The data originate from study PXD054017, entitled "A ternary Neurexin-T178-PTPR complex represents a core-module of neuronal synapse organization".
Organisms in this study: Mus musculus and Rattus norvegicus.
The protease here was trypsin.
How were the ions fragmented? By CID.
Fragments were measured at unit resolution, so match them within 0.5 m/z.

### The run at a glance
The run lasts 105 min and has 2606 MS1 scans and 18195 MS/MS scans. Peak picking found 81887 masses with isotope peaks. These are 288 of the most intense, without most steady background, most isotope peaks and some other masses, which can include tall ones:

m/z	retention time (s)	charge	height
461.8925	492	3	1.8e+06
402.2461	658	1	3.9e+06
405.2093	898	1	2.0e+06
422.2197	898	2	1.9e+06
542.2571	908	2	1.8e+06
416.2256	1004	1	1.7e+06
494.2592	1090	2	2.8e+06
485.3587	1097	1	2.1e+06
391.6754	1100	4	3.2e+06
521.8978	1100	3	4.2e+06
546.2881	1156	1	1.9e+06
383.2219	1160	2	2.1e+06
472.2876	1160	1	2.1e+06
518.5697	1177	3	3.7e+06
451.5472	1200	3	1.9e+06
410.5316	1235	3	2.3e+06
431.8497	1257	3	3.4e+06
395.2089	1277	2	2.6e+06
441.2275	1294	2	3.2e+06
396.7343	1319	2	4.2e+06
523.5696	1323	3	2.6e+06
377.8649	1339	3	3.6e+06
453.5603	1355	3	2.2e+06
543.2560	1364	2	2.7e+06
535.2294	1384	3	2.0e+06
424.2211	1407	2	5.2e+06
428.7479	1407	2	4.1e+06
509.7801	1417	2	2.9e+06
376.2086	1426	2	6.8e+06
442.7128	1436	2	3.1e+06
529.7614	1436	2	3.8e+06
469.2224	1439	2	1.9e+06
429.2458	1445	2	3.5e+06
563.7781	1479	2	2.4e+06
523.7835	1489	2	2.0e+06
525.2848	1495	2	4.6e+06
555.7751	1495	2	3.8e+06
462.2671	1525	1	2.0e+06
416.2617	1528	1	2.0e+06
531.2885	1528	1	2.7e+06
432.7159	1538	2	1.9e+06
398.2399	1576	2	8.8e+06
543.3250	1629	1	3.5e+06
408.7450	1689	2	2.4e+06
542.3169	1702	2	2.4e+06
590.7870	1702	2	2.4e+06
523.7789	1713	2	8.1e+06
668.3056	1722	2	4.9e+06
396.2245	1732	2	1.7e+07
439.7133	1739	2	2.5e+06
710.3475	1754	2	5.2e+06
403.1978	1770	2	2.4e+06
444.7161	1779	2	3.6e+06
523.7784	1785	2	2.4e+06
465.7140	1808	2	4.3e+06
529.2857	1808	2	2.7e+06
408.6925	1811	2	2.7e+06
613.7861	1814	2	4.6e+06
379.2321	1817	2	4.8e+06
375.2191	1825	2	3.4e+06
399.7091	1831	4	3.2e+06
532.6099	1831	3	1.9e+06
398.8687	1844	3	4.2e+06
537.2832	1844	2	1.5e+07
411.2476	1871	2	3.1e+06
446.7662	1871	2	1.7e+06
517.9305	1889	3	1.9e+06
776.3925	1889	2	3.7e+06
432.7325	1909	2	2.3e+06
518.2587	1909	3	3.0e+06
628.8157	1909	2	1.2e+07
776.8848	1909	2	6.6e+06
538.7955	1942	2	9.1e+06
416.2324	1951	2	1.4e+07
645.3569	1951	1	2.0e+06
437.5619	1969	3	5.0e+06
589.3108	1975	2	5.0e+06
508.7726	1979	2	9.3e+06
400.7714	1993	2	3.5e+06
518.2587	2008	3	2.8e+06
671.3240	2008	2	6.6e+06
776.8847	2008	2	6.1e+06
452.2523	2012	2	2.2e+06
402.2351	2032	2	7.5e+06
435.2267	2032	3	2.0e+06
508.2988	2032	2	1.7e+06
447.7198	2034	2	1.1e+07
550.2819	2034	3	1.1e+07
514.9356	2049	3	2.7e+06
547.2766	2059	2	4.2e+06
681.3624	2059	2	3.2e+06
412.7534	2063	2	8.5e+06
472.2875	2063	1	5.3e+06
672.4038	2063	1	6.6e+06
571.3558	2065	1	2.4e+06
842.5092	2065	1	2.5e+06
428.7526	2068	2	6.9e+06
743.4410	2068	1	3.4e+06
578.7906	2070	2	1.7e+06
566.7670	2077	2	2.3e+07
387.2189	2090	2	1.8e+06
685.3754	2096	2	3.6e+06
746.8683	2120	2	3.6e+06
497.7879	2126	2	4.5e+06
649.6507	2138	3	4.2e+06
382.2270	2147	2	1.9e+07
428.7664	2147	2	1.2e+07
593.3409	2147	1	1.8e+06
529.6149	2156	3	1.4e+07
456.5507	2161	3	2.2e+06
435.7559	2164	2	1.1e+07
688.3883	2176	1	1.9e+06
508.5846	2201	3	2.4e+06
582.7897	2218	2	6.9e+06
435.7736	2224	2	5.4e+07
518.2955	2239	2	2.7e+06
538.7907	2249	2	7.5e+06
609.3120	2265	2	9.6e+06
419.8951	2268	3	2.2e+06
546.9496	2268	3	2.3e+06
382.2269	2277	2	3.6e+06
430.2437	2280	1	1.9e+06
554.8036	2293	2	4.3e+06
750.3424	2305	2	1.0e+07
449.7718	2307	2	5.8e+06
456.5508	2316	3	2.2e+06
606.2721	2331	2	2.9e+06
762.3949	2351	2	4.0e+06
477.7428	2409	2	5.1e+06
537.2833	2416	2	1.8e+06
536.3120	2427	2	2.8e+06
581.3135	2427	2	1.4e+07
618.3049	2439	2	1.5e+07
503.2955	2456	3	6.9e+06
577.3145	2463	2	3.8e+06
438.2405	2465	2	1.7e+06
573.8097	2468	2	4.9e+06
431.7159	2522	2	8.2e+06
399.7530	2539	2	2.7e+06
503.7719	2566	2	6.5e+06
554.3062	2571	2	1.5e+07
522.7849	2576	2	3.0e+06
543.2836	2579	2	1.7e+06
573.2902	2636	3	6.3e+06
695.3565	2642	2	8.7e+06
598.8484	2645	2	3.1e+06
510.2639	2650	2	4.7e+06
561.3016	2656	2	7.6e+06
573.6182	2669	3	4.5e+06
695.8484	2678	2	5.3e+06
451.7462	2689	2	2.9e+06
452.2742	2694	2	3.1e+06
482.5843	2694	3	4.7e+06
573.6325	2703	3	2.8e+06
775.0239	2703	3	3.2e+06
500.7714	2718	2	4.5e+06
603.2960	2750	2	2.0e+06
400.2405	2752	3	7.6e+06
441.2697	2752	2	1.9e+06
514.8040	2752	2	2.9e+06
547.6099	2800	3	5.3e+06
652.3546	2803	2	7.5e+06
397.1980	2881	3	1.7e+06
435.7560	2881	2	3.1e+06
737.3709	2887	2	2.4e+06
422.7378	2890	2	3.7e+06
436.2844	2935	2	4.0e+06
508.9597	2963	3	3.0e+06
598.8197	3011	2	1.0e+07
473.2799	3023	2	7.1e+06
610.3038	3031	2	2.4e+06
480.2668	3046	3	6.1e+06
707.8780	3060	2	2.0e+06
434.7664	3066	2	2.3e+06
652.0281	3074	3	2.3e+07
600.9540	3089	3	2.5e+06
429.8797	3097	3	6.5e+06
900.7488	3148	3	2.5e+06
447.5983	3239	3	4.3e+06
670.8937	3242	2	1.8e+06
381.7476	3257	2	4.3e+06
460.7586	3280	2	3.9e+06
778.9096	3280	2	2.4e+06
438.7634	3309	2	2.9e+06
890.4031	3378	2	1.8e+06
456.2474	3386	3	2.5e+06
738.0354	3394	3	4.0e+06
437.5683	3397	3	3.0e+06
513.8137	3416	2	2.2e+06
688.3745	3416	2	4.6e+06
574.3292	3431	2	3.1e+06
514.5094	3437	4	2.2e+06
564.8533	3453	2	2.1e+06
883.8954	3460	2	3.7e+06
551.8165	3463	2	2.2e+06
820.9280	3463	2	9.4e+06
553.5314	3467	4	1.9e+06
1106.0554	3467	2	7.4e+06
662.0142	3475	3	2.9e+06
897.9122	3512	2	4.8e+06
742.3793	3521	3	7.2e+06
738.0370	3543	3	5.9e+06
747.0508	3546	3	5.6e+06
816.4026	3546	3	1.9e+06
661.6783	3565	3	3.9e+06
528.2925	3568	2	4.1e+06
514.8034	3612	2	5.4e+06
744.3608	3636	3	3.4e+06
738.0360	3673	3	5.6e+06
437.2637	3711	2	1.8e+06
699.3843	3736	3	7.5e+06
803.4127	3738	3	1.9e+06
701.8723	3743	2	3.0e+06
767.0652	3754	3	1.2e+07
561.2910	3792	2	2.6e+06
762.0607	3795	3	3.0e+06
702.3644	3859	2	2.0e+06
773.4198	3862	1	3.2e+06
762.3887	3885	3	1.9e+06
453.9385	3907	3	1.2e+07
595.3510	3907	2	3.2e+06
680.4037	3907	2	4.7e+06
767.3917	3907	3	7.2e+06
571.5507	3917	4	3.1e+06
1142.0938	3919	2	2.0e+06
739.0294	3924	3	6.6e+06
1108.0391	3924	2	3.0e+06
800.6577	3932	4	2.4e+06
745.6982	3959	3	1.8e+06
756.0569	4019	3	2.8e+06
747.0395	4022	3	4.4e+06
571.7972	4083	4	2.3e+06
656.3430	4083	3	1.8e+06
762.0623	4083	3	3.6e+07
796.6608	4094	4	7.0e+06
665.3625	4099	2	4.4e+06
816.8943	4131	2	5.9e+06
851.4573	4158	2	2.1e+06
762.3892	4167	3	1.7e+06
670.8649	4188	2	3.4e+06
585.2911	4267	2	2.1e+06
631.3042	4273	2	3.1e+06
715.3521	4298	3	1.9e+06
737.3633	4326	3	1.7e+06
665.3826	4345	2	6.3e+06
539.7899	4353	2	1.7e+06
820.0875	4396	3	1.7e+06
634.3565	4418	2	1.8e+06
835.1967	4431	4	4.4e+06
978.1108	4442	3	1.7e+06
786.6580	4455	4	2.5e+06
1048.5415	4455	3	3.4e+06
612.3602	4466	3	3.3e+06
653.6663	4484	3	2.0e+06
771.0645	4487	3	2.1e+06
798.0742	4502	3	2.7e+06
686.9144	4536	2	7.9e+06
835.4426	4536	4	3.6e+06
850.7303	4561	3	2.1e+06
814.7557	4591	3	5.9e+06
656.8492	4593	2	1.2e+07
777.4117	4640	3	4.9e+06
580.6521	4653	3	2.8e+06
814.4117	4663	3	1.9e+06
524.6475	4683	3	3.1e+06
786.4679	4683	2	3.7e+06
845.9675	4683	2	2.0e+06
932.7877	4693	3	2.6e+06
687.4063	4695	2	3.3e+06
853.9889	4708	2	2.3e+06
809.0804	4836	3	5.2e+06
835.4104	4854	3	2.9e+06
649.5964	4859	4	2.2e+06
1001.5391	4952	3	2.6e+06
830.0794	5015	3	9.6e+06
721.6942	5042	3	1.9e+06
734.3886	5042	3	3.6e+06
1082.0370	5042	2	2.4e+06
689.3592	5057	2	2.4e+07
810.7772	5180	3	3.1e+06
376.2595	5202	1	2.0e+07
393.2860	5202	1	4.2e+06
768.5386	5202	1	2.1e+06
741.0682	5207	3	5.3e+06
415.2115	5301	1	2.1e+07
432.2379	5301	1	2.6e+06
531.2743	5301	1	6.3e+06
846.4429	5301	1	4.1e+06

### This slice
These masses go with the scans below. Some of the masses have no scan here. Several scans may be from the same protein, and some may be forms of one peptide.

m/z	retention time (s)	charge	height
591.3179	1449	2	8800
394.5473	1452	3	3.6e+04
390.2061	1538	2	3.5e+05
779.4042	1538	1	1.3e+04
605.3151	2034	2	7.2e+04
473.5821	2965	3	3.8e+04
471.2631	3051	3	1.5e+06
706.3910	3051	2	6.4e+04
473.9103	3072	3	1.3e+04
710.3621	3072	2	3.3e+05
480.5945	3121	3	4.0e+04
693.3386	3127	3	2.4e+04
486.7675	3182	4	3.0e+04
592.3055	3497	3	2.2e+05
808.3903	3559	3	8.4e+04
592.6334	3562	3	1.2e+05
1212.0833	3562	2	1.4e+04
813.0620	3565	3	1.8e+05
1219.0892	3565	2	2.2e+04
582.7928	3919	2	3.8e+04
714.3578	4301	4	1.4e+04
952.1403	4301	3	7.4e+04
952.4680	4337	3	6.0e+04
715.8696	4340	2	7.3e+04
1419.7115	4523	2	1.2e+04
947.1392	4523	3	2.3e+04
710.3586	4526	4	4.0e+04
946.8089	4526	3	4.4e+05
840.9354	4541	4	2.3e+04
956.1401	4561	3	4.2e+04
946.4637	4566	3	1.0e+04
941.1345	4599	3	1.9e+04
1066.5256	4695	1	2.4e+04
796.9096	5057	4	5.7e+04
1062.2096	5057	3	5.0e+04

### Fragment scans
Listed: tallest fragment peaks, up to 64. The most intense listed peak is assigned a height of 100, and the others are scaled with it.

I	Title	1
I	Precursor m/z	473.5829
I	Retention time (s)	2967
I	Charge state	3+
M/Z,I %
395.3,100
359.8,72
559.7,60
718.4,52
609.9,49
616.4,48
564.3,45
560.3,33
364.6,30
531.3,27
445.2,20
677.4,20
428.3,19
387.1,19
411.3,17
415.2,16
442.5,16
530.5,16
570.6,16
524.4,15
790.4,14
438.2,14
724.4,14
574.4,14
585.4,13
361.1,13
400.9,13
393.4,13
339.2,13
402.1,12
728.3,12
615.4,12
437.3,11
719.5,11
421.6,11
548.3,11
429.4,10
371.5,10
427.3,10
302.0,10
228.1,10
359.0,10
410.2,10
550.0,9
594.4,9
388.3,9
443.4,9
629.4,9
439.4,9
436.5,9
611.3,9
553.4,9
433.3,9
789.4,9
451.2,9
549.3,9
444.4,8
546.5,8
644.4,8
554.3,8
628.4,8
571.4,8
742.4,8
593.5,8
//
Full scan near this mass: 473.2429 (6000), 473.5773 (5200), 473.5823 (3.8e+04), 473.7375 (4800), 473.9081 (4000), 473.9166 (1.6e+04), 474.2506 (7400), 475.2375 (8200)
Top hit: EAASNGVLLLM(ox)ER 99%
Identified fragments:
428.3 b9++
445.2 y7++ or a5
451.2 y3
564.3 y4
574.4 y10++
609.9 y11++
629.4 b7
677.4 y5
742.4 b8
790.4 y6

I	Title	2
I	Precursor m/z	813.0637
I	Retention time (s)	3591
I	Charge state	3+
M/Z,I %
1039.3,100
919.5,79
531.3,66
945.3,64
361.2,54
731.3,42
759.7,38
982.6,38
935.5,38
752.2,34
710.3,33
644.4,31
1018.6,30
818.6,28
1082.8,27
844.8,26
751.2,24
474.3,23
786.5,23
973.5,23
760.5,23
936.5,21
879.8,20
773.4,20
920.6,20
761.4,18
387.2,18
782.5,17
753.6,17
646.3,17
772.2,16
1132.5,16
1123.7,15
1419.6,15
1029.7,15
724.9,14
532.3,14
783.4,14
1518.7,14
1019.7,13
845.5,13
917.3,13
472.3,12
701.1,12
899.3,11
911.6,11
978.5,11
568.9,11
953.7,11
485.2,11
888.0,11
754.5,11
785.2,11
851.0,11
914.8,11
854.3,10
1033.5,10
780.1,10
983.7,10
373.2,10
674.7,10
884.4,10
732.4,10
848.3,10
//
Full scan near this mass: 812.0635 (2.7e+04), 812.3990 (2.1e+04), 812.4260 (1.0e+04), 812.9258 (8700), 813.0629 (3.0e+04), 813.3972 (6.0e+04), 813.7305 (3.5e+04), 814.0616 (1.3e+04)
Top hit: C(cam)LVVC(pam)DSSPSGDGAVTSSLGISVR 90%
Identified fragments:
361.2 y3
373.2 b3
472.3 b4
474.3 y4
531.3 y5
532.3 y5 M+1
644.4 y6
646.3 b5 or b12++
674.7 b13++
710.3 b14++
731.3 y7
732.4 y7 M+1
752.2 y16++
759.7 b15++
786.5 y17-H2O++
818.6 y8
848.3 b7
917.3 b8-H2O
919.5 y9
920.6 y9 M+1
935.5 b8
936.5 b8 M+1
973.5 b20-H2O++
982.6 b20++
1018.6 y10
1019.7 y10 M+1
1033.5 y21++
1039.3 b21++
1082.8 y22++ or b22++
1132.5 b23++
1419.6 b14
1518.7 b15

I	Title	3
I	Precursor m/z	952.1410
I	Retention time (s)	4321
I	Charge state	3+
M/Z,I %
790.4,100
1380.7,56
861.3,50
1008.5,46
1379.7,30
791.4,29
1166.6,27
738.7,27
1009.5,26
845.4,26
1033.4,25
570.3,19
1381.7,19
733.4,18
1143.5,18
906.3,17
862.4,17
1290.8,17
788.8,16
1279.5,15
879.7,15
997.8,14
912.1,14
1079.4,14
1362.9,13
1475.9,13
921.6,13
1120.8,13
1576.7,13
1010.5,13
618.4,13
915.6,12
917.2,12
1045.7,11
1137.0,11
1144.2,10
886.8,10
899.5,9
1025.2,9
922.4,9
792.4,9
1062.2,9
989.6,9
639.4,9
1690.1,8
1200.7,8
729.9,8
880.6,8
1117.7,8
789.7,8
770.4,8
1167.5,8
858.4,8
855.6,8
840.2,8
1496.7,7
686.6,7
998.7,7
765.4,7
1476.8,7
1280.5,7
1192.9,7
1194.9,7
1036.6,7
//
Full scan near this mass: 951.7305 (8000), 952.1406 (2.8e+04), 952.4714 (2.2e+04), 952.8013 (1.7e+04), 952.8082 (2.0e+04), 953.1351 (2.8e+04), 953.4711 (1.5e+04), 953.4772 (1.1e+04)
Top hit: QTIQVSLM(ox)QNGYPVISAFAGDQDVTR 99%
Identified fragments:
570.3 b5
618.4 y5
639.4 b6-H2O
733.4 y6
738.7 y14++
770.4 b7
788.8 b14++
790.4 y7
791.4 y7 M+1
845.4 b15++
861.3 y8
862.4 y8 M+1
879.7 b16-H2O++
899.5 b8-H2O
997.8 b18++
1008.5 y9
1009.5 y9 M+1
1033.4 b19++
1079.4 y10
1143.5 y21++
1166.6 y11
1167.5 y11 M+1
1192.9 y22++
1279.5 y12
1280.5 y12 M+1
1379.7 b12
1475.9 y14

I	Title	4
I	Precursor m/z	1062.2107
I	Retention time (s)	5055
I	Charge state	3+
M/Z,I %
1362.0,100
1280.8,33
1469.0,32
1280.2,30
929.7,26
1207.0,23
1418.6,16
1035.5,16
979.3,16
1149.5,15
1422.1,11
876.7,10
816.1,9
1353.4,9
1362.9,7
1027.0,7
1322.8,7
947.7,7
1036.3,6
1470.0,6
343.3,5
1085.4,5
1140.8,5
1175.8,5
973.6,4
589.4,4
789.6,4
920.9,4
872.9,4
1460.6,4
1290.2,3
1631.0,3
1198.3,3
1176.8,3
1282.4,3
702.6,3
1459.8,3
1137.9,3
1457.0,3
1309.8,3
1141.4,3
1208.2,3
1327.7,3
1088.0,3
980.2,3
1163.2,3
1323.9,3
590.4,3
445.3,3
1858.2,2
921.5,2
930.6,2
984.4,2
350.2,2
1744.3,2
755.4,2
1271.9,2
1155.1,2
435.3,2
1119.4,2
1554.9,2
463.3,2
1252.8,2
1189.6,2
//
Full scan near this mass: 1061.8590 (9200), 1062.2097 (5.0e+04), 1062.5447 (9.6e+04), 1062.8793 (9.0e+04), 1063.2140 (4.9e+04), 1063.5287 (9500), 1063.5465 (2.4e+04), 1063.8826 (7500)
Top hit: TM(ox)TIYFDQVLVNIGNHFDLASSIFVAPR 99%
Identified fragments:
343.3 y3
350.2 b3
435.3 a4
445.3 b4-H2O
463.3 b4
589.4 y5
702.6 y6
755.4 b6-H2O
789.6 y7
816.1 y15++
876.7 y8
929.7 y17++
947.7 y9
979.3 y18++
1035.5 y19++
1085.4 y20++
1149.5 y21++
1155.1 b20++
1175.8 y11
1176.8 y11 M+1
1207.0 y22++
1280.2 y23++
1309.8 b11-H2O
1322.8 y12
1323.9 y12 M+1
1327.7 b11
1362.0 y24++
1418.6 y25++
1422.1 b25++
1459.8 y13
1469.0 y26++
1554.9 b13
1631.0 y15
1858.2 y17

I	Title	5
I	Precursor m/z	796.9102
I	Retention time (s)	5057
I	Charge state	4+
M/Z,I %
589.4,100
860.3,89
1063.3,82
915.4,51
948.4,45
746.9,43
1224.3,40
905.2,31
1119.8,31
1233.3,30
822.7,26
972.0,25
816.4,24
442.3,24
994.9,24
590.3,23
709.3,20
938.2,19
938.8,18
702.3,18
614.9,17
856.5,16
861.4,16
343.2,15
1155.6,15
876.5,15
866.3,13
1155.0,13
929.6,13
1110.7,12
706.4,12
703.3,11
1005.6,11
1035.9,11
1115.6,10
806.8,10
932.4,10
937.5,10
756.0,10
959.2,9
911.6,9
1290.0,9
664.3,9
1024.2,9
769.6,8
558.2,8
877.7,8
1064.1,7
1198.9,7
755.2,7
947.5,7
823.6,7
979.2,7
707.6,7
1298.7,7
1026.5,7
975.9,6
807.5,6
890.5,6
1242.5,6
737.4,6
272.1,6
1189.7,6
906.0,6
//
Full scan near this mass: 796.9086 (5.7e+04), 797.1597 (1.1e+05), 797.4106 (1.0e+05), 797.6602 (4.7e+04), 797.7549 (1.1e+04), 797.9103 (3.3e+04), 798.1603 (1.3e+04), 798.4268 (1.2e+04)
Same neutral mass as scan 4, at another charge and at about the same time. Recurring here: that scan's y3, y5, y6, y8, y9, y15++, y18++ and y19++.
Top hit: TM(ox)TIYFDQVLVNIGNHFDLASSIFVAPR 99%
Identified fragments:
272.1 y2
343.2 y3
442.3 y4
589.4 y5
590.3 y5 M+1
702.3 y6
755.2 b6-H2O
806.8 b14++ or y15-H2O++
816.4 y15++
876.5 y8
877.7 y8 M+1
929.6 y17++ or y9-H2O
932.4 b16++
947.5 y9
979.2 y18++
1005.6 b17++
1026.5 y19-H2O++
1035.9 y19++
1063.3 b18++
1110.7 b19-H2O++
1115.6 b9
1119.8 b19++
1155.0 b20++
1189.7 b21-H2O++
1198.9 b21++
1233.3 b22-H2O++
1298.7 b23++

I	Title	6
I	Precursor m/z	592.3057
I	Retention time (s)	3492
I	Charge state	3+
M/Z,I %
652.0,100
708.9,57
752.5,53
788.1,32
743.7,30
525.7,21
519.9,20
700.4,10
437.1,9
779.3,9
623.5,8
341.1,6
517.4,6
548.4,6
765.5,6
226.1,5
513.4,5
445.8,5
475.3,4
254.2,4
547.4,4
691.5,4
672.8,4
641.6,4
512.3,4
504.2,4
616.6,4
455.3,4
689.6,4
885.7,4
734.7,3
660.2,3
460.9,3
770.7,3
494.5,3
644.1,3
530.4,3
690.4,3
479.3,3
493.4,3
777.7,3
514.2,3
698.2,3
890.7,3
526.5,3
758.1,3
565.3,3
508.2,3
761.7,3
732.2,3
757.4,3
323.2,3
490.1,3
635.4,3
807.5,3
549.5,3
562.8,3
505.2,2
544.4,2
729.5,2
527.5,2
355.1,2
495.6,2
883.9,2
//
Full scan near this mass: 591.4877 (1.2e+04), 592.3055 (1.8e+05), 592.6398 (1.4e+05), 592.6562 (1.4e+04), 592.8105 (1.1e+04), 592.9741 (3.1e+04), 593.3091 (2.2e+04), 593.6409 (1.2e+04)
Against scan 1, the neutral mass is about 356.17 Da heavier. Shifted by that mass, divided by the ion's charge: scan 1's y3 to 807.5 (y6 here), y10++ to 752.5 (y13++ here), y11++ to 788.1 (y14++ here).
Top hit: EAASNGVLLLMEREDK 99%
Identified fragments:
519.9 y14-H2O+++
525.7 y14+++
547.4 y4
623.5 y10++
652.0 y11++
708.9 y12++
752.5 y13++
779.3 y14-H2O++ or y14-NH3++
788.1 y14++
807.5 y6

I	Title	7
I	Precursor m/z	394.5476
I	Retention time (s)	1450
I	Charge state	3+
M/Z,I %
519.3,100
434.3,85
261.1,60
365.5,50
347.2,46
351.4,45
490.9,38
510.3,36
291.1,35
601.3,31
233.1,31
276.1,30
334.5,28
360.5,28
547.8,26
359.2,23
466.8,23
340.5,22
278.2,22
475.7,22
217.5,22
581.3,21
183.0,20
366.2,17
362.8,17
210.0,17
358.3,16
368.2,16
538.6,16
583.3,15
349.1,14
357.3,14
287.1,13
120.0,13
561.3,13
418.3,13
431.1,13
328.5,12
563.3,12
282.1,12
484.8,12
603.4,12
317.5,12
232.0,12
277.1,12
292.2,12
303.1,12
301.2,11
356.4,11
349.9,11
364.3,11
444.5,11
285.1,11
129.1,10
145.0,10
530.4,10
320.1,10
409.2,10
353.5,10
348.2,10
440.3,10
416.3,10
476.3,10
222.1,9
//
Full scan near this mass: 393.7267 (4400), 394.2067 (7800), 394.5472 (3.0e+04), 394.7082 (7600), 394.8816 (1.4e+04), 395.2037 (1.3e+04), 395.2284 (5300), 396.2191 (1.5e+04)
Top hit: SGSAKVAFSATR 99%
Identified fragments:
120.0 F immonium
232.0 b3
276.1 y2
285.1 b4-H2O
291.1 y5++
301.2 b7++
303.1 b4
347.2 y3
418.3 b9++
434.3 y4
440.3 y8++
519.3 y10++
530.4 b6
547.8 y11++
563.3 y5-H2O
581.3 y5
601.3 b7

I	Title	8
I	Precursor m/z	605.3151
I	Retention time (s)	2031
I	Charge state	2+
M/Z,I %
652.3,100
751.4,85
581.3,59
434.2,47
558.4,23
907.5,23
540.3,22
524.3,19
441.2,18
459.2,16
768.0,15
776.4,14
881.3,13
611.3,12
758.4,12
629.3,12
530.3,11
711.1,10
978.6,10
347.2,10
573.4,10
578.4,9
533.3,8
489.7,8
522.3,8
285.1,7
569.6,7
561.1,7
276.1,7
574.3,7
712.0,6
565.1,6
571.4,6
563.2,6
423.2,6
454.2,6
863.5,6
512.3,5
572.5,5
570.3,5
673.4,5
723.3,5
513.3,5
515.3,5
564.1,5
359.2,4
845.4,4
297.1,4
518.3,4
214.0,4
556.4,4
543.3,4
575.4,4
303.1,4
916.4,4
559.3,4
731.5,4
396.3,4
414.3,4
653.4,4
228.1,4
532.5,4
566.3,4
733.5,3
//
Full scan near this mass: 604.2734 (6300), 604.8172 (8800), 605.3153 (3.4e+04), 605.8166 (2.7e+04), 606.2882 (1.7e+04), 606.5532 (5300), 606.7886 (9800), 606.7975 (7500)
Relative to scan 7, the neutral mass is about 27.99 Da heavier. Shared peaks include scan 7's b4, y2, y3, y4 and y5. Moved by the same mass, divided by the ion's charge: that scan's b6 to 558.4, b7 to 629.3, y8++ to 454.2, y10++ to 533.3.
Top hit: SGSAK(fo)VAFSATR 90%
Identified fragments:
276.1 y2
285.1 b4-H2O
303.1 b4
347.2 y3
434.2 y4
441.2 b5-H2O
454.2 y8++
459.2 b5
489.7 y9++
524.3 y10-H2O++
530.3 a6
533.3 y10++
540.3 b6-H2O
558.4 b6
559.3 b6 M+1
581.3 y5
611.3 b7-H2O
629.3 b7
652.3 y6
653.4 y6 M+1
733.5 y7-H2O
751.4 y7
758.4 b8-H2O
776.4 b8
845.4 b9-H2O
863.5 b9
907.5 y8
916.4 b10-H2O
978.6 y9

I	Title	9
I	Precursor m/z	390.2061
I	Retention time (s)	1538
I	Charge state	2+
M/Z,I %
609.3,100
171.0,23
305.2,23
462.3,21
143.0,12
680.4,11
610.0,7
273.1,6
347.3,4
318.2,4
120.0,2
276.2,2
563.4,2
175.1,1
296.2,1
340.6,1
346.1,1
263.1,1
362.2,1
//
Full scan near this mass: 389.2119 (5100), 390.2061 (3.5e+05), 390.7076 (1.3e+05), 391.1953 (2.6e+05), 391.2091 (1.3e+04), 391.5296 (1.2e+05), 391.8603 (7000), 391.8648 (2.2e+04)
Top hit: VAFS(fo)ATR 90%
Identified fragments:
120.0 F immonium
143.0 a2
171.0 b2
276.2 y2
305.2 y5++
318.2 b3
347.3 y3
462.3 y4
609.3 y5
680.4 y6

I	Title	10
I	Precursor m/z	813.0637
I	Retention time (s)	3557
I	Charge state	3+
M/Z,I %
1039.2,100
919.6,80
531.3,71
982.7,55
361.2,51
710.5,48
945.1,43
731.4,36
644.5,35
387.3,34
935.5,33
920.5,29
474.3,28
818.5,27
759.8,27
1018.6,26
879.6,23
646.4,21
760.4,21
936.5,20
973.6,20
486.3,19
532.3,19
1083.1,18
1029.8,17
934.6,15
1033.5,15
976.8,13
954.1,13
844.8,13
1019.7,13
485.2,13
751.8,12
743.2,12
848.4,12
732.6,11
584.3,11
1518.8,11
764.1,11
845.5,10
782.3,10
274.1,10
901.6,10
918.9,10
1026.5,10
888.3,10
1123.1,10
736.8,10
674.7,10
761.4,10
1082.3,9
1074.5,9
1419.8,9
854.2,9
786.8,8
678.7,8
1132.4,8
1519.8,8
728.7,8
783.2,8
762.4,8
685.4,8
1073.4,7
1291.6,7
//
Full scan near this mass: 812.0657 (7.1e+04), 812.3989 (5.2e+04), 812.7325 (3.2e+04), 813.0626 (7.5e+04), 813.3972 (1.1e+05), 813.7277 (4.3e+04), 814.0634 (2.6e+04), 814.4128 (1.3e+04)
The same precursor as scan 2. A modification may sit on another residue here, which would move the fragments between the two sites. Recurring here: scan 2's y3, y4, y5, y6, y7, y8, y9 and y10.
Top hit: C(pam)LVVC(cam)DSSPSGDGAVTSSLGISVR 85%
Identified fragments:
274.1 y2
361.2 y3
387.3 b3
474.3 y4
486.3 b4
531.3 y5
532.3 y5 M+1
644.5 y6
646.4 b5
674.7 b13++
710.5 b14++
731.4 y7
732.6 y7 M+1
759.8 b15++
818.5 y8
848.4 b7
854.2 b17++
901.6 y9-H2O
919.6 y9
920.5 y9 M+1
935.5 b8
936.5 b8 M+1
945.1 b19-H2O++
954.1 b19++
973.6 b20-H2O++
976.8 y20++
982.7 b20++
1018.6 y10
1019.7 y10 M+1
1026.5 y21++
1039.2 b21++
1073.4 b22-H2O++
1123.1 b23-H2O++ or y23-H2O++
1132.4 y23++ or b23++
1291.6 b12
1518.8 b15
1519.8 b15 M+1

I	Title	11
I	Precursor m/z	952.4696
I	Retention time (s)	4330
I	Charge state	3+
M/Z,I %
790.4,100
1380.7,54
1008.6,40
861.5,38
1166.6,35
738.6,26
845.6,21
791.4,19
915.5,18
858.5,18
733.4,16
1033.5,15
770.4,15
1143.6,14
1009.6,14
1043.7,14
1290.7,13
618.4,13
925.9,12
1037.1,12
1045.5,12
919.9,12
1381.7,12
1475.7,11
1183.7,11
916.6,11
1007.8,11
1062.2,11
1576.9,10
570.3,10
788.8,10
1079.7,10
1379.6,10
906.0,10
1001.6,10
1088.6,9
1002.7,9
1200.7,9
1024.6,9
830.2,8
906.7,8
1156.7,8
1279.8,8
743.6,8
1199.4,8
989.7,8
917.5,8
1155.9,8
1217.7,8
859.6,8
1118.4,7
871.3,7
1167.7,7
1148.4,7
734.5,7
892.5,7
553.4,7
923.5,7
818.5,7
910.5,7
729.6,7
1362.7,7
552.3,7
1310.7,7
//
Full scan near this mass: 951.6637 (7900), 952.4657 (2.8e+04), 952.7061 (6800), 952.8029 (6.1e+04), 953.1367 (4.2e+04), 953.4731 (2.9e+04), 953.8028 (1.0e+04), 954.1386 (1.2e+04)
Against scan 3, the neutral mass is about 0.99 Da heavier. The peaks in common include scan 3's y7, y8, y9, y10, y11, y12, y14 and y14++.
Top hit: QTIQVSLM(ox)QN(deam)GYPVISAFAGDQDVTR 95%
Identified fragments:
552.3 b5-H2O
553.4 b5-NH3
570.3 b5
618.4 y5
729.6 y14-H2O++
733.4 y6
734.5 y6 M+1
738.6 y14++
770.4 b7
788.8 b14++
790.4 y7
791.4 y7 M+1
845.6 b15++
861.5 y8
906.0 y17++
915.5 b17-H2O++
917.5 b8
1008.6 y9
1009.6 y9 M+1
1024.6 b19-H2O++
1033.5 b19++
1043.7 y19++
1045.5 b9
1062.2 b20++
1079.7 y10
1143.6 y21++ or b10-NH3
1166.6 y11
1167.7 y11 M+1
1183.7 b22++
1217.7 b11
1279.8 y12
1290.7 b24++
1362.7 b12-H2O
1380.7 b12
1381.7 b12 M+1
1475.7 y14
1576.9 b14

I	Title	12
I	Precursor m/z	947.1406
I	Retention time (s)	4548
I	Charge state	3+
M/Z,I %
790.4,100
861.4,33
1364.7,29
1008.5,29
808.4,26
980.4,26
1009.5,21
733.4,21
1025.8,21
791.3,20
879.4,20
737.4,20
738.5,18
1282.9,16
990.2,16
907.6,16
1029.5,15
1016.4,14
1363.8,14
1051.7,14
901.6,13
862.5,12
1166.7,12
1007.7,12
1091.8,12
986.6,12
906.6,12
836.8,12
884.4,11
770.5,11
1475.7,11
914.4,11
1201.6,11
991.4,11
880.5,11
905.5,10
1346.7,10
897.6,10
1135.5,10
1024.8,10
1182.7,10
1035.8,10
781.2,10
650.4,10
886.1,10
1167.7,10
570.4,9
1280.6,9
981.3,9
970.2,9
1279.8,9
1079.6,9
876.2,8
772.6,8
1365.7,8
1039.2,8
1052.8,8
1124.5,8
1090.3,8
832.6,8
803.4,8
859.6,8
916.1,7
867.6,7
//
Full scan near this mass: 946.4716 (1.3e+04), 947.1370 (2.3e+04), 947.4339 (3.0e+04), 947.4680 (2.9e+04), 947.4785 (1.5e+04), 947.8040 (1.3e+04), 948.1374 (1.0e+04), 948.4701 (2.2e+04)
Top hit: QTIQVSLMQN(deam)GYPVISAFAGDQDVTR 45% / QTIQVSLMQNGYPVISAFAGDQDVTR picked at isotope +1 45%
Identified fragments for the first candidate:
570.4 b5
733.4 y6
770.5 b7
781.2 b14++
790.4 y7
791.3 y7 M+1
861.4 y8
862.5 y8 M+1
907.6 b17-H2O++
970.2 y18++
990.2 b18++
1008.5 y9
1009.5 y9 M+1
1025.8 b19++
1029.5 b9
1035.8 y19++
1079.6 y10
1135.5 y21++
1166.7 b22-H2O++ or y11
1201.6 b11
1282.9 b24++
1364.7 b12
1365.7 b12 M+1
1475.7 y14

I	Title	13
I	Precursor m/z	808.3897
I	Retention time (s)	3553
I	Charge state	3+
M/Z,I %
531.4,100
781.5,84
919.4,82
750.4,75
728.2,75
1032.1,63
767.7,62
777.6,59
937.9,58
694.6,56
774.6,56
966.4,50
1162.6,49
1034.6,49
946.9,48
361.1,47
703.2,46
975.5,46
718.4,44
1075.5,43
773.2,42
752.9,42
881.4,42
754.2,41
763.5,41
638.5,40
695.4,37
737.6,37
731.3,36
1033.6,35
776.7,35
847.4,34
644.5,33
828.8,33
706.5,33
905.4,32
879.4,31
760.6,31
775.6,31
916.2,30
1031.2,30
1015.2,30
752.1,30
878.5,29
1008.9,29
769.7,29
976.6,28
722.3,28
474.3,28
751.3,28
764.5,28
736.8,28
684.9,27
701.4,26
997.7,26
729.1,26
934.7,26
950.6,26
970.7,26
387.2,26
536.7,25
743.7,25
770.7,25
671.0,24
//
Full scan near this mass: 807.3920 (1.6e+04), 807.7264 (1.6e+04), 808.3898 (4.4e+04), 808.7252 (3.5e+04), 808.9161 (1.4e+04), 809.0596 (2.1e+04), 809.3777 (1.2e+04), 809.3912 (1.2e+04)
Against scan 2, the neutral mass is about 14.02 Da lighter. The peaks in common include that scan's y3, y4, y5, y6, y7, y9 and y16++. Shifted by that mass, divided by the ion's charge: that scan's b15++ to 752.9, b20++ to 975.5, b21++ to 1032.1.
Top hit: C(cam)LVVC(cam)DSSPSGDGAVTSSLGISVR 90%
Identified fragments:
361.1 y3
474.3 y4
531.4 y5
644.5 y6
703.2 b14++ or y15++
731.3 y7
743.7 b15-H2O++ or y16-NH3++
752.1 y16++
752.9 b15++
919.4 y9
946.9 b19++
975.5 b20++
1032.1 b21++
1075.5 y22++ or b22++
1162.6 b11

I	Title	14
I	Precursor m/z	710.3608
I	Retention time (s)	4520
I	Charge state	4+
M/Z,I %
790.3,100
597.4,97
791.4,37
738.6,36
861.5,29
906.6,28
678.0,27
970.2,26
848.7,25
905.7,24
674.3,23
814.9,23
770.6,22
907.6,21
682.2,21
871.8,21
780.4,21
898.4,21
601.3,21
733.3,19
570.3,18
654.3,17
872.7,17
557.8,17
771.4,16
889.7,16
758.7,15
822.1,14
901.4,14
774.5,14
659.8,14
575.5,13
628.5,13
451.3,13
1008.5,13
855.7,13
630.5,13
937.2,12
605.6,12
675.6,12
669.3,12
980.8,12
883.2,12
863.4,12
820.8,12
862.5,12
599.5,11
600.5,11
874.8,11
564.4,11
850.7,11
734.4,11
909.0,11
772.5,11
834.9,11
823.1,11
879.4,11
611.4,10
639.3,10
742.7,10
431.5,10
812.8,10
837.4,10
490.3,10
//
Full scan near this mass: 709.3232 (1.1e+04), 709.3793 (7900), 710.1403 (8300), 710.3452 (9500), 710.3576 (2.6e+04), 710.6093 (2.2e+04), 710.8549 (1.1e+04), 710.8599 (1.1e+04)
Against scan 3, the neutral mass is about 15.99 Da lighter. Recurring here: scan 3's b5, b7, y6, y7, y8, y9 and y14++. Moved by the same mass, divided by the ion's charge: that scan's b14++ to 780.4.
Top hit: QTIQVSLMQNGYPVISAFAGDQDVTR 90%
Identified fragments:
490.3 y4
570.3 b5
733.3 y6
734.4 y6 M+1
738.6 y14++
770.6 b7
780.4 b14++
790.3 y7
791.4 y7 M+1
848.7 y16++
861.5 y8
862.5 y8 M+1
901.4 b8
905.7 y17++
1008.5 y9

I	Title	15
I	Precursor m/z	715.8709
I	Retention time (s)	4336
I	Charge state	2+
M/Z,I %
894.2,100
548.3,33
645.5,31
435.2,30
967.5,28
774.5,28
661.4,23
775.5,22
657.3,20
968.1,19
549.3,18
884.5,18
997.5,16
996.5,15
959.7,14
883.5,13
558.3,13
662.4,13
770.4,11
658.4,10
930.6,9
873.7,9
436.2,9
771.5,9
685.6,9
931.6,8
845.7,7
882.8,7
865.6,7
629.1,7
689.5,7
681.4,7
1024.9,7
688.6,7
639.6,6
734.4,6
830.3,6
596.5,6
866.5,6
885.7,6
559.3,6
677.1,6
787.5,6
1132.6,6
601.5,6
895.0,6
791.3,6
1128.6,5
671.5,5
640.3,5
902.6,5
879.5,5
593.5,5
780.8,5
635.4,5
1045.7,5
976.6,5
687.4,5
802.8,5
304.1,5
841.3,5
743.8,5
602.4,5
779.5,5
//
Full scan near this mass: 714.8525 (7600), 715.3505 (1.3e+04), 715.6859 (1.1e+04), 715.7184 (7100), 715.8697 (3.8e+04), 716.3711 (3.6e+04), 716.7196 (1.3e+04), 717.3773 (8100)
Top hit: (fo)-EAASNGVLLLMER 80%
Identified fragments:
304.1 y2
435.2 y3
436.2 y3 M+1
548.3 y4
558.3 b6
559.3 b6 M+1
657.3 b7
658.4 b7 M+1
661.4 y5
662.4 y5 M+1
770.4 b8
774.5 y6
865.6 b9-H2O
873.7 y7
883.5 b9
930.6 y8
996.5 b10

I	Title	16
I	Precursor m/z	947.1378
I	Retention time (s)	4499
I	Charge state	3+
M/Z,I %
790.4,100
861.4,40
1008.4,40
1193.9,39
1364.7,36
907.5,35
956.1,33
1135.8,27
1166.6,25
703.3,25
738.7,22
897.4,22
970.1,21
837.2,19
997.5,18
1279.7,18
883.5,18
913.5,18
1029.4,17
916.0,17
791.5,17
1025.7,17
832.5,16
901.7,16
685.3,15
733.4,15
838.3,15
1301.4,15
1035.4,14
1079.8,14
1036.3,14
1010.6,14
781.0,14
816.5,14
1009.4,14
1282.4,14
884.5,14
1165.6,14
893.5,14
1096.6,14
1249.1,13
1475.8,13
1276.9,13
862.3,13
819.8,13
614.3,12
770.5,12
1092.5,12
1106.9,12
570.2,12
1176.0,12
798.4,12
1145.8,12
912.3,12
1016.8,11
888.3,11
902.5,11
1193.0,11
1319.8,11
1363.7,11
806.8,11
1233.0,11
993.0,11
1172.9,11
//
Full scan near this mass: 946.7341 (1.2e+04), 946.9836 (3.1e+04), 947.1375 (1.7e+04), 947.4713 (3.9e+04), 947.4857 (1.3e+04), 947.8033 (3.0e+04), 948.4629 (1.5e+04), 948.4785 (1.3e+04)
Against scan 14, this peptide measures about 0.98 Da heavier. The peaks in common include that scan's b7, b8, y6, y7, y8, y9 and y14++.
Top hit: QTIQVSLMQN(deam)GYPVISAFAGDQDVTR 90%
Identified fragments:
733.4 y6
738.7 y14++
770.5 b7
781.0 b14++
790.4 y7
791.5 y7 M+1
861.4 y8
862.3 y8 M+1
883.5 b8-H2O
901.7 b8
902.5 b8 M+1
907.5 b17-H2O++
970.1 y18++
1008.4 y9
1009.4 y9 M+1
1025.7 b19++
1135.8 y21++
1166.6 y11
1249.1 y23++
1279.7 y12
1364.7 b12
1475.8 y14

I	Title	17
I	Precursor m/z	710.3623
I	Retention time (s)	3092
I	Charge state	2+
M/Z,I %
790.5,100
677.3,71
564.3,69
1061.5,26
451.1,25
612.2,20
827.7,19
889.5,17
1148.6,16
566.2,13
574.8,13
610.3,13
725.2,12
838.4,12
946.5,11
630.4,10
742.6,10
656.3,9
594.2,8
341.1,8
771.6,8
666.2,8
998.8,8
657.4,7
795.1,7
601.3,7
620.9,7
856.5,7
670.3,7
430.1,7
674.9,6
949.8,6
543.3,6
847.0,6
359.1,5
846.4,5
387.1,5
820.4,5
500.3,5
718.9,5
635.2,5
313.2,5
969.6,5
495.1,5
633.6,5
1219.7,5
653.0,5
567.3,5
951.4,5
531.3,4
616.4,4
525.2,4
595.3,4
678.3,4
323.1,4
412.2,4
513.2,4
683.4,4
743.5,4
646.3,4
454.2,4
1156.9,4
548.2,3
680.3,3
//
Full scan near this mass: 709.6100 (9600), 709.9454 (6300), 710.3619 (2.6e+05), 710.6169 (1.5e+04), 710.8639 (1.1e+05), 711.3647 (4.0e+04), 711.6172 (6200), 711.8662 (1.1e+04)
Against scan 1, this peptide measures about 0.98 Da heavier. Shared peaks include scan 1's y3, y4, y5, y6, y10++ and y11++.
Top hit: EAASN(deam)GVLLLM(ox)ER 99%
Identified fragments:
341.1 b4-H2O
359.1 b4
451.1 y3
513.2 b6-H2O
564.3 y4
574.8 y10++
610.3 y11++
612.2 b7-H2O
630.4 b7
677.3 y5
678.3 y5 M+1
790.5 y6
838.4 b9-H2O
856.5 b9
889.5 y7
946.5 y8
951.4 b10-H2O
969.6 b10
1061.5 y9
1148.6 y10
1219.7 y11

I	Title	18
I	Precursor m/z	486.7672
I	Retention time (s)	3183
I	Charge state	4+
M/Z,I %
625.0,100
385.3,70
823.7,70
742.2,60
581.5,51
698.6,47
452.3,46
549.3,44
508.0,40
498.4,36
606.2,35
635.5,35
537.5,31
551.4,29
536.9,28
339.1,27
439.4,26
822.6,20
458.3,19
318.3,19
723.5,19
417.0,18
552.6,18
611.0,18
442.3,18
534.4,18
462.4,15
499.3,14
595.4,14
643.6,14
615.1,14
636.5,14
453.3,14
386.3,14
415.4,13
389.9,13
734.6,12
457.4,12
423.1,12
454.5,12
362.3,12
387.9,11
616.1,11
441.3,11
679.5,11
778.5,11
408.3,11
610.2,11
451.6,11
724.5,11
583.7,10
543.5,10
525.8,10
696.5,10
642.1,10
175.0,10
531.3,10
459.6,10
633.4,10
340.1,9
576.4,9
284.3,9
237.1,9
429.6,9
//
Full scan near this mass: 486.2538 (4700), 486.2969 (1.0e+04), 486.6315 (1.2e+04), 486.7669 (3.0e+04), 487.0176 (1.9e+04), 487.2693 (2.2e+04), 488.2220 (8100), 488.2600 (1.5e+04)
Top hit: KGIYSFSFHVVKVYNR 99%
Identified fragments:
175.0 y1
389.9 y6++ or b10+++
452.3 y3
453.3 y3 M+1
462.4 b4
498.4 b13+++
508.0 y8++
531.3 b5-H2O
549.3 b5
551.4 y4
581.5 y9++
606.2 y15+++
625.0 y10++
633.4 b11++
679.5 y5
696.5 b6
698.6 y11++
742.2 y12++
778.5 y6
823.7 y13++

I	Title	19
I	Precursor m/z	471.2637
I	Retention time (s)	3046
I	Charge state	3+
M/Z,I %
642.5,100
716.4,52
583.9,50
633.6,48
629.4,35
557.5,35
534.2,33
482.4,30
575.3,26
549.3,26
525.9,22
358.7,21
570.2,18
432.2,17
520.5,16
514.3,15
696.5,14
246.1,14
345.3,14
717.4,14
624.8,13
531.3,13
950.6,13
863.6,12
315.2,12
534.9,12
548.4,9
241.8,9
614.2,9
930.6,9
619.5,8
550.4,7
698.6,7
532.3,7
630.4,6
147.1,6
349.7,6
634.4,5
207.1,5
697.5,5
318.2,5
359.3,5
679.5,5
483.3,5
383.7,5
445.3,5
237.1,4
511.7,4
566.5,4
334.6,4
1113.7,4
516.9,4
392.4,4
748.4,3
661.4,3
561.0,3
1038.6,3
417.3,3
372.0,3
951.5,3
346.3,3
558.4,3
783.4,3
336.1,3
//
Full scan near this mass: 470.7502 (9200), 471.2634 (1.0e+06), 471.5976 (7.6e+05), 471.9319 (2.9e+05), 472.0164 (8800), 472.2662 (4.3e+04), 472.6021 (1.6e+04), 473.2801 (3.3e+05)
Compared with scan 18, this peptide measures about 532.27 Da lighter. Shared peaks include scan 18's b5, b6 and b11++. Shifted by that mass, divided by the ion's charge: that scan's y5 to 147.1 (y1 here), y6 to 246.1 (y2 here), y8++ to 241.8 (y4++ here), y9++ to 315.2 (y5++ here), y10++ to 358.7 (y6++ here).
Top hit: KGIYSFSFHVVK 99%
Identified fragments:
147.1 y1
241.8 y4++
246.1 y2
315.2 y5++
345.3 y3
349.7 y6-H2O++
358.7 y6++
392.4 b7++
432.2 y7++
445.3 b4-NH3
482.4 y4
483.3 y4 M+1
531.3 b5-H2O
534.2 b9++
548.4 y9-H2O++
549.3 b5
550.4 b5 M+1
557.5 y9++
583.9 b10++
614.2 y10++
629.4 y5
630.4 y5 M+1
633.6 b11++
642.5 y11++
696.5 b6
697.5 b6 M+1
716.4 y6
717.4 y6 M+1
783.4 b7
863.6 y7
930.6 b8
950.6 y8
951.5 y8 M+1
1113.7 y9

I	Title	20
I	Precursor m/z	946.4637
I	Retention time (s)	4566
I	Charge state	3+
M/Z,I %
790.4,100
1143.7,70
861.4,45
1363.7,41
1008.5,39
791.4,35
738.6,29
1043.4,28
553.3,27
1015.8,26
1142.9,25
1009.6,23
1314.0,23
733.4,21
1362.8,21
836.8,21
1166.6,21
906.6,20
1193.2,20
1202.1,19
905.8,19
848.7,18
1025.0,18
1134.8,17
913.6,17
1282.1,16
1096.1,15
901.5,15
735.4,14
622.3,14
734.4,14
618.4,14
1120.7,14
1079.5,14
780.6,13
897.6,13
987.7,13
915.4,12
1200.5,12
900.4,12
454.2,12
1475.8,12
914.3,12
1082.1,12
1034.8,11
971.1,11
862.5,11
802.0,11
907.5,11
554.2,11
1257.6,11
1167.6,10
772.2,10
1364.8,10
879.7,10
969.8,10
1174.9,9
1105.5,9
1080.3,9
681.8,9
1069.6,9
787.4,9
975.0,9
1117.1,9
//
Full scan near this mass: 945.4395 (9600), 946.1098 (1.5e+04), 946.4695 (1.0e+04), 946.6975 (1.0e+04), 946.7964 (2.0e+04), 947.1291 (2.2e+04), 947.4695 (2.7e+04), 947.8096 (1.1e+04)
Relative to scan 3, the neutral mass is about 17.03 Da lighter. The peaks in common include that scan's y6, y7, y8, y9, y10, y11, y14 and y14++. Shifted by that mass, divided by the ion's charge: scan 3's b5 to 553.3, b12 to 1362.8, b15++ to 836.8.
Top hit: (pyro)-QTIQVSLM(ox)QNGYPVISAFAGDQDVTR 99%
Identified fragments:
454.2 b4
553.3 b5
554.2 b5 M+1
618.4 y5
622.3 b6-H2O
733.4 y6
735.4 b7-H2O
738.6 y14++
790.4 y7
791.4 y7 M+1
836.8 b15++
848.7 y16++
861.4 y8
862.5 y8 M+1
900.4 b8
905.8 y17++
906.6 b17-H2O++
915.4 b17++
969.8 y18++
1008.5 y9
1009.6 y9 M+1
1079.5 y10
1166.6 y11
1167.6 y11 M+1
1174.9 b22++
1362.8 b12
1363.7 y25++
1475.8 y14

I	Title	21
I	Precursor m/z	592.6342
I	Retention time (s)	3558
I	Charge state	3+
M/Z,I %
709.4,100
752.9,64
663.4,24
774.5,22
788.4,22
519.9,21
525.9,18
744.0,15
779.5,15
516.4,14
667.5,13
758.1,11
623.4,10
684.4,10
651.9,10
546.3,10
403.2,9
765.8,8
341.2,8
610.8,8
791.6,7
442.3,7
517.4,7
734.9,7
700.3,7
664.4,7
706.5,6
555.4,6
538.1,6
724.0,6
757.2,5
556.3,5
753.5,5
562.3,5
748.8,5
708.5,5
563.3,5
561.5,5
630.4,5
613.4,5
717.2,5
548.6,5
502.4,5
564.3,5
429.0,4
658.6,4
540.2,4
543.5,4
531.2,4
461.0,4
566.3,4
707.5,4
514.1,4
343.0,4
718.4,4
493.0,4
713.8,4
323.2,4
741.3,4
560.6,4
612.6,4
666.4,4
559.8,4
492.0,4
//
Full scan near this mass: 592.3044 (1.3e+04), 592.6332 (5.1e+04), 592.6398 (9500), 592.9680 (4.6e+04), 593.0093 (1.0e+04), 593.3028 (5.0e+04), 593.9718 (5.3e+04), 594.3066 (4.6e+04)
Against scan 6, the neutral mass is about 0.99 Da heavier. Recurring here: that scan's y10++, y11++, y12++, y13++ and y14++.
Top hit: EAASN(deam)GVLLLMEREDK 98%
Identified fragments:
531.2 b6
623.4 y10++
630.4 b7
651.9 y11++
684.4 b13-H2O++
709.4 y12++
744.0 y13-H2O++
752.9 y13++
758.1 b14++
779.5 y14-H2O++
788.4 y14++

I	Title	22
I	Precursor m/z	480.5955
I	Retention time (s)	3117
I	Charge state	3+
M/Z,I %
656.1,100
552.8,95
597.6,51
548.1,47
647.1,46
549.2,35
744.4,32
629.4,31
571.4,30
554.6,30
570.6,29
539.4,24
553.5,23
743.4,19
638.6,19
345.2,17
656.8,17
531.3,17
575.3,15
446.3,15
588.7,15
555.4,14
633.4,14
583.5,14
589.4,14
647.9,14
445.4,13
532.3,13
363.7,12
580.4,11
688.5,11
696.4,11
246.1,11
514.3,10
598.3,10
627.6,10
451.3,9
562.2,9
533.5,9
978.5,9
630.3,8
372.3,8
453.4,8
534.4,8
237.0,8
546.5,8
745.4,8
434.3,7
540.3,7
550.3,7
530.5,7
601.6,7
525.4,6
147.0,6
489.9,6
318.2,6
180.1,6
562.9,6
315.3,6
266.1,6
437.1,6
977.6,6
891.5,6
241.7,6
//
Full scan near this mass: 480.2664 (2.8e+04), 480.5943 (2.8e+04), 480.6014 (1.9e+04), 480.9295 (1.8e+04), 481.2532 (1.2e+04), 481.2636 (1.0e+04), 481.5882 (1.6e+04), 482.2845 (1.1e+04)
Compared with scan 19, the neutral mass is about 28.00 Da heavier. Shared peaks include scan 19's b6, y1, y2, y3, y4++, y5 and y5++. Shifted by that mass, divided by the ion's charge: that scan's b9++ to 548.1, b10++ to 597.6, b11++ to 647.1, y6 to 744.4, y7 to 891.5.
Top hit: KGIYSFS(fo)FHVVK 90%
Identified fragments:
147.0 y1
241.7 y4++
246.1 y2
315.3 y5++
345.2 y3
434.3 a4
446.3 y7++
489.9 y8++
531.3 b5-H2O
539.4 b9-H2O++
548.1 b9++
571.4 y9++
597.6 b10++
629.4 y5
630.3 y5 M+1
647.1 b11++
656.1 y11++
696.4 b6
744.4 y6
745.4 y6 M+1
891.5 y7
978.5 y8

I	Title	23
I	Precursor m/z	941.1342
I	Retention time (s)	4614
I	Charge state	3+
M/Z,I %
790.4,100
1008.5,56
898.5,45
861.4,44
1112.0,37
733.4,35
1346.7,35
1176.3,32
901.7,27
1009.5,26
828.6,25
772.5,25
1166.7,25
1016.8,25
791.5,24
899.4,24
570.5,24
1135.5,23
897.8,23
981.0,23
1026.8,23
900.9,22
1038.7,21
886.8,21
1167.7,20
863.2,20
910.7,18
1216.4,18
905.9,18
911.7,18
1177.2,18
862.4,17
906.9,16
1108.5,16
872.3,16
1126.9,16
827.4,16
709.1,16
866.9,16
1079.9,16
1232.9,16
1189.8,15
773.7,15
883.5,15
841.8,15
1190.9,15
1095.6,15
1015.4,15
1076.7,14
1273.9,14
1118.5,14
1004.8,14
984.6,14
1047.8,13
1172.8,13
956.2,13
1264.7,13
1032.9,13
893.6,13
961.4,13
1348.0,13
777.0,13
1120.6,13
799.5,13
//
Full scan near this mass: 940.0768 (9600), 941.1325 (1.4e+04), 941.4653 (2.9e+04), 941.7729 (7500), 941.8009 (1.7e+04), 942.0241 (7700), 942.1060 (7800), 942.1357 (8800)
Compared with scan 20, the neutral mass is about 15.99 Da lighter. Recurring here: that scan's y6, y7, y8 and y9. Shifted by that mass, divided by the ion's charge: scan 20's b12 to 1346.7, b15++ to 828.6.
Top hit: (pyro)-QTIQVSLMQNGYPVISAFAGDQDVTR 90%
Identified fragments:
733.4 y6
790.4 y7
791.5 y7 M+1
828.6 b15++
861.4 y8
862.4 y8 M+1
863.2 b16-H2O++
872.3 b16++
898.5 b17-H2O++
981.0 b18++
984.6 a9
1008.5 y9
1009.5 y9 M+1
1016.8 b19++
1273.9 b24++
1346.7 b12

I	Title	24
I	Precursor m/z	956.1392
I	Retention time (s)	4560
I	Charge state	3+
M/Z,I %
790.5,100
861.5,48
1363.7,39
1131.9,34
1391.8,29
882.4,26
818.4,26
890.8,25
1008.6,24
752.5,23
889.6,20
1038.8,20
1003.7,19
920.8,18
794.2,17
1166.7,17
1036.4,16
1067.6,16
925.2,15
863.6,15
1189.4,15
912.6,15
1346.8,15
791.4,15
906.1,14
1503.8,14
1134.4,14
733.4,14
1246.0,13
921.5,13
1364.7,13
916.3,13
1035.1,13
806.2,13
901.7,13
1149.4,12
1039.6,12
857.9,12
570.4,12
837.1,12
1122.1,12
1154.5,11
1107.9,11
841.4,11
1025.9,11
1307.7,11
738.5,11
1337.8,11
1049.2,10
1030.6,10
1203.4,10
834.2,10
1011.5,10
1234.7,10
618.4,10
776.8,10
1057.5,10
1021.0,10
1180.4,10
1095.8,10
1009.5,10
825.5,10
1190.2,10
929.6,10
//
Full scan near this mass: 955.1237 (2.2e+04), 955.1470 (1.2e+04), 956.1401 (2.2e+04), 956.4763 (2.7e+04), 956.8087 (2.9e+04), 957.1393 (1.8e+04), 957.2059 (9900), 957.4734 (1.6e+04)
Top hit: unknown

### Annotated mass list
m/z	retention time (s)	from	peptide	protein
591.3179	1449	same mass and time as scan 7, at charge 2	SGSAKVAFSATR	Cbln2
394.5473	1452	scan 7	SGSAKVAFSATR	Cbln2
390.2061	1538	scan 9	VAFS(fo)ATR	Cbln2
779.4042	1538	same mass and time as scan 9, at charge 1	VAFS(fo)ATR	Cbln2
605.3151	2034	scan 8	SGSAK(fo)VAFSATR	Cbln2
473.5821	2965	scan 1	EAASNGVLLLM(ox)ER	Cbln2
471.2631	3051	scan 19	KGIYSFSFHVVK	Cbln2
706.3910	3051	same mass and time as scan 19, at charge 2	KGIYSFSFHVVK	Cbln2
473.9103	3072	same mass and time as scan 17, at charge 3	EAASN(deam)GVLLLM(ox)ER	Cbln2
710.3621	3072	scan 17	EAASN(deam)GVLLLM(ox)ER	Cbln2
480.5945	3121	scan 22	KGIYSFS(fo)FHVVK	Cbln2
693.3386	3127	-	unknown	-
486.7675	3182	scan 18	KGIYSFSFHVVKVYNR	Cbln2
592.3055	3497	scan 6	EAASNGVLLLMEREDK	Cbln2
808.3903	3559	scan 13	C(cam)LVVC(cam)DSSPSGDGAVTSSLGISVR	Cbln2
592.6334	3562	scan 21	EAASN(deam)GVLLLMEREDK	Cbln2
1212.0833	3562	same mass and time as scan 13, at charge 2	C(cam)LVVC(cam)DSSPSGDGAVTSSLGISVR	Cbln2
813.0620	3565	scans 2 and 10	C(cam)LVVC(pam)DSSPSGDGAVTSSLGISVR	Cbln2
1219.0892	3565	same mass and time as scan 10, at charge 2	C(pam)LVVC(cam)DSSPSGDGAVTSSLGISVR	Cbln2
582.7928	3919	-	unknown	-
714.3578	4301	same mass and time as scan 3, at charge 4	QTIQVSLM(ox)QNGYPVISAFAGDQDVTR	Cbln2
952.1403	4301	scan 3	QTIQVSLM(ox)QNGYPVISAFAGDQDVTR	Cbln2
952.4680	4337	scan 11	QTIQVSLM(ox)QN(deam)GYPVISAFAGDQDVTR	Cbln2
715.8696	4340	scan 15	(fo)-EAASNGVLLLMER (uncertain)	Cbln2, if the peptide is right
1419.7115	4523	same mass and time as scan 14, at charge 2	QTIQVSLMQNGYPVISAFAGDQDVTR	Cbln2
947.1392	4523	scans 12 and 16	QTIQVSLMQN(deam)GYPVISAFAGDQDVTR	Cbln2
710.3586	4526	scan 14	QTIQVSLMQNGYPVISAFAGDQDVTR	Cbln2
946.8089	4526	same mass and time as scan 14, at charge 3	QTIQVSLMQNGYPVISAFAGDQDVTR	Cbln2
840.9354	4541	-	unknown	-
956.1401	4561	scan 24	unknown	-
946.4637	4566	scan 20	(pyro)-QTIQVSLM(ox)QNGYPVISAFAGDQDVTR	Cbln2
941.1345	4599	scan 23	(pyro)-QTIQVSLMQNGYPVISAFAGDQDVTR	Cbln2
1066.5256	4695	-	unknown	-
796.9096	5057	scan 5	TM(ox)TIYFDQVLVNIGNHFDLASSIFVAPR	Cbln2
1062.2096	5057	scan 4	TM(ox)TIYFDQVLVNIGNHFDLASSIFVAPR	Cbln2

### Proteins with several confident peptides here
- Scans 1, 2, 3, 4, 5, 6, 7, 8, 9, 10, 11, 12, 13, 14, 16, 17, 18, 19, 20, 21, 22 and 23: 9 peptides of Cerebellin-2 (Cbln2, Q8BGU2). These scans cover residues 64-99 and 112-197 of its 224 residues. Scan 15 may belong here too.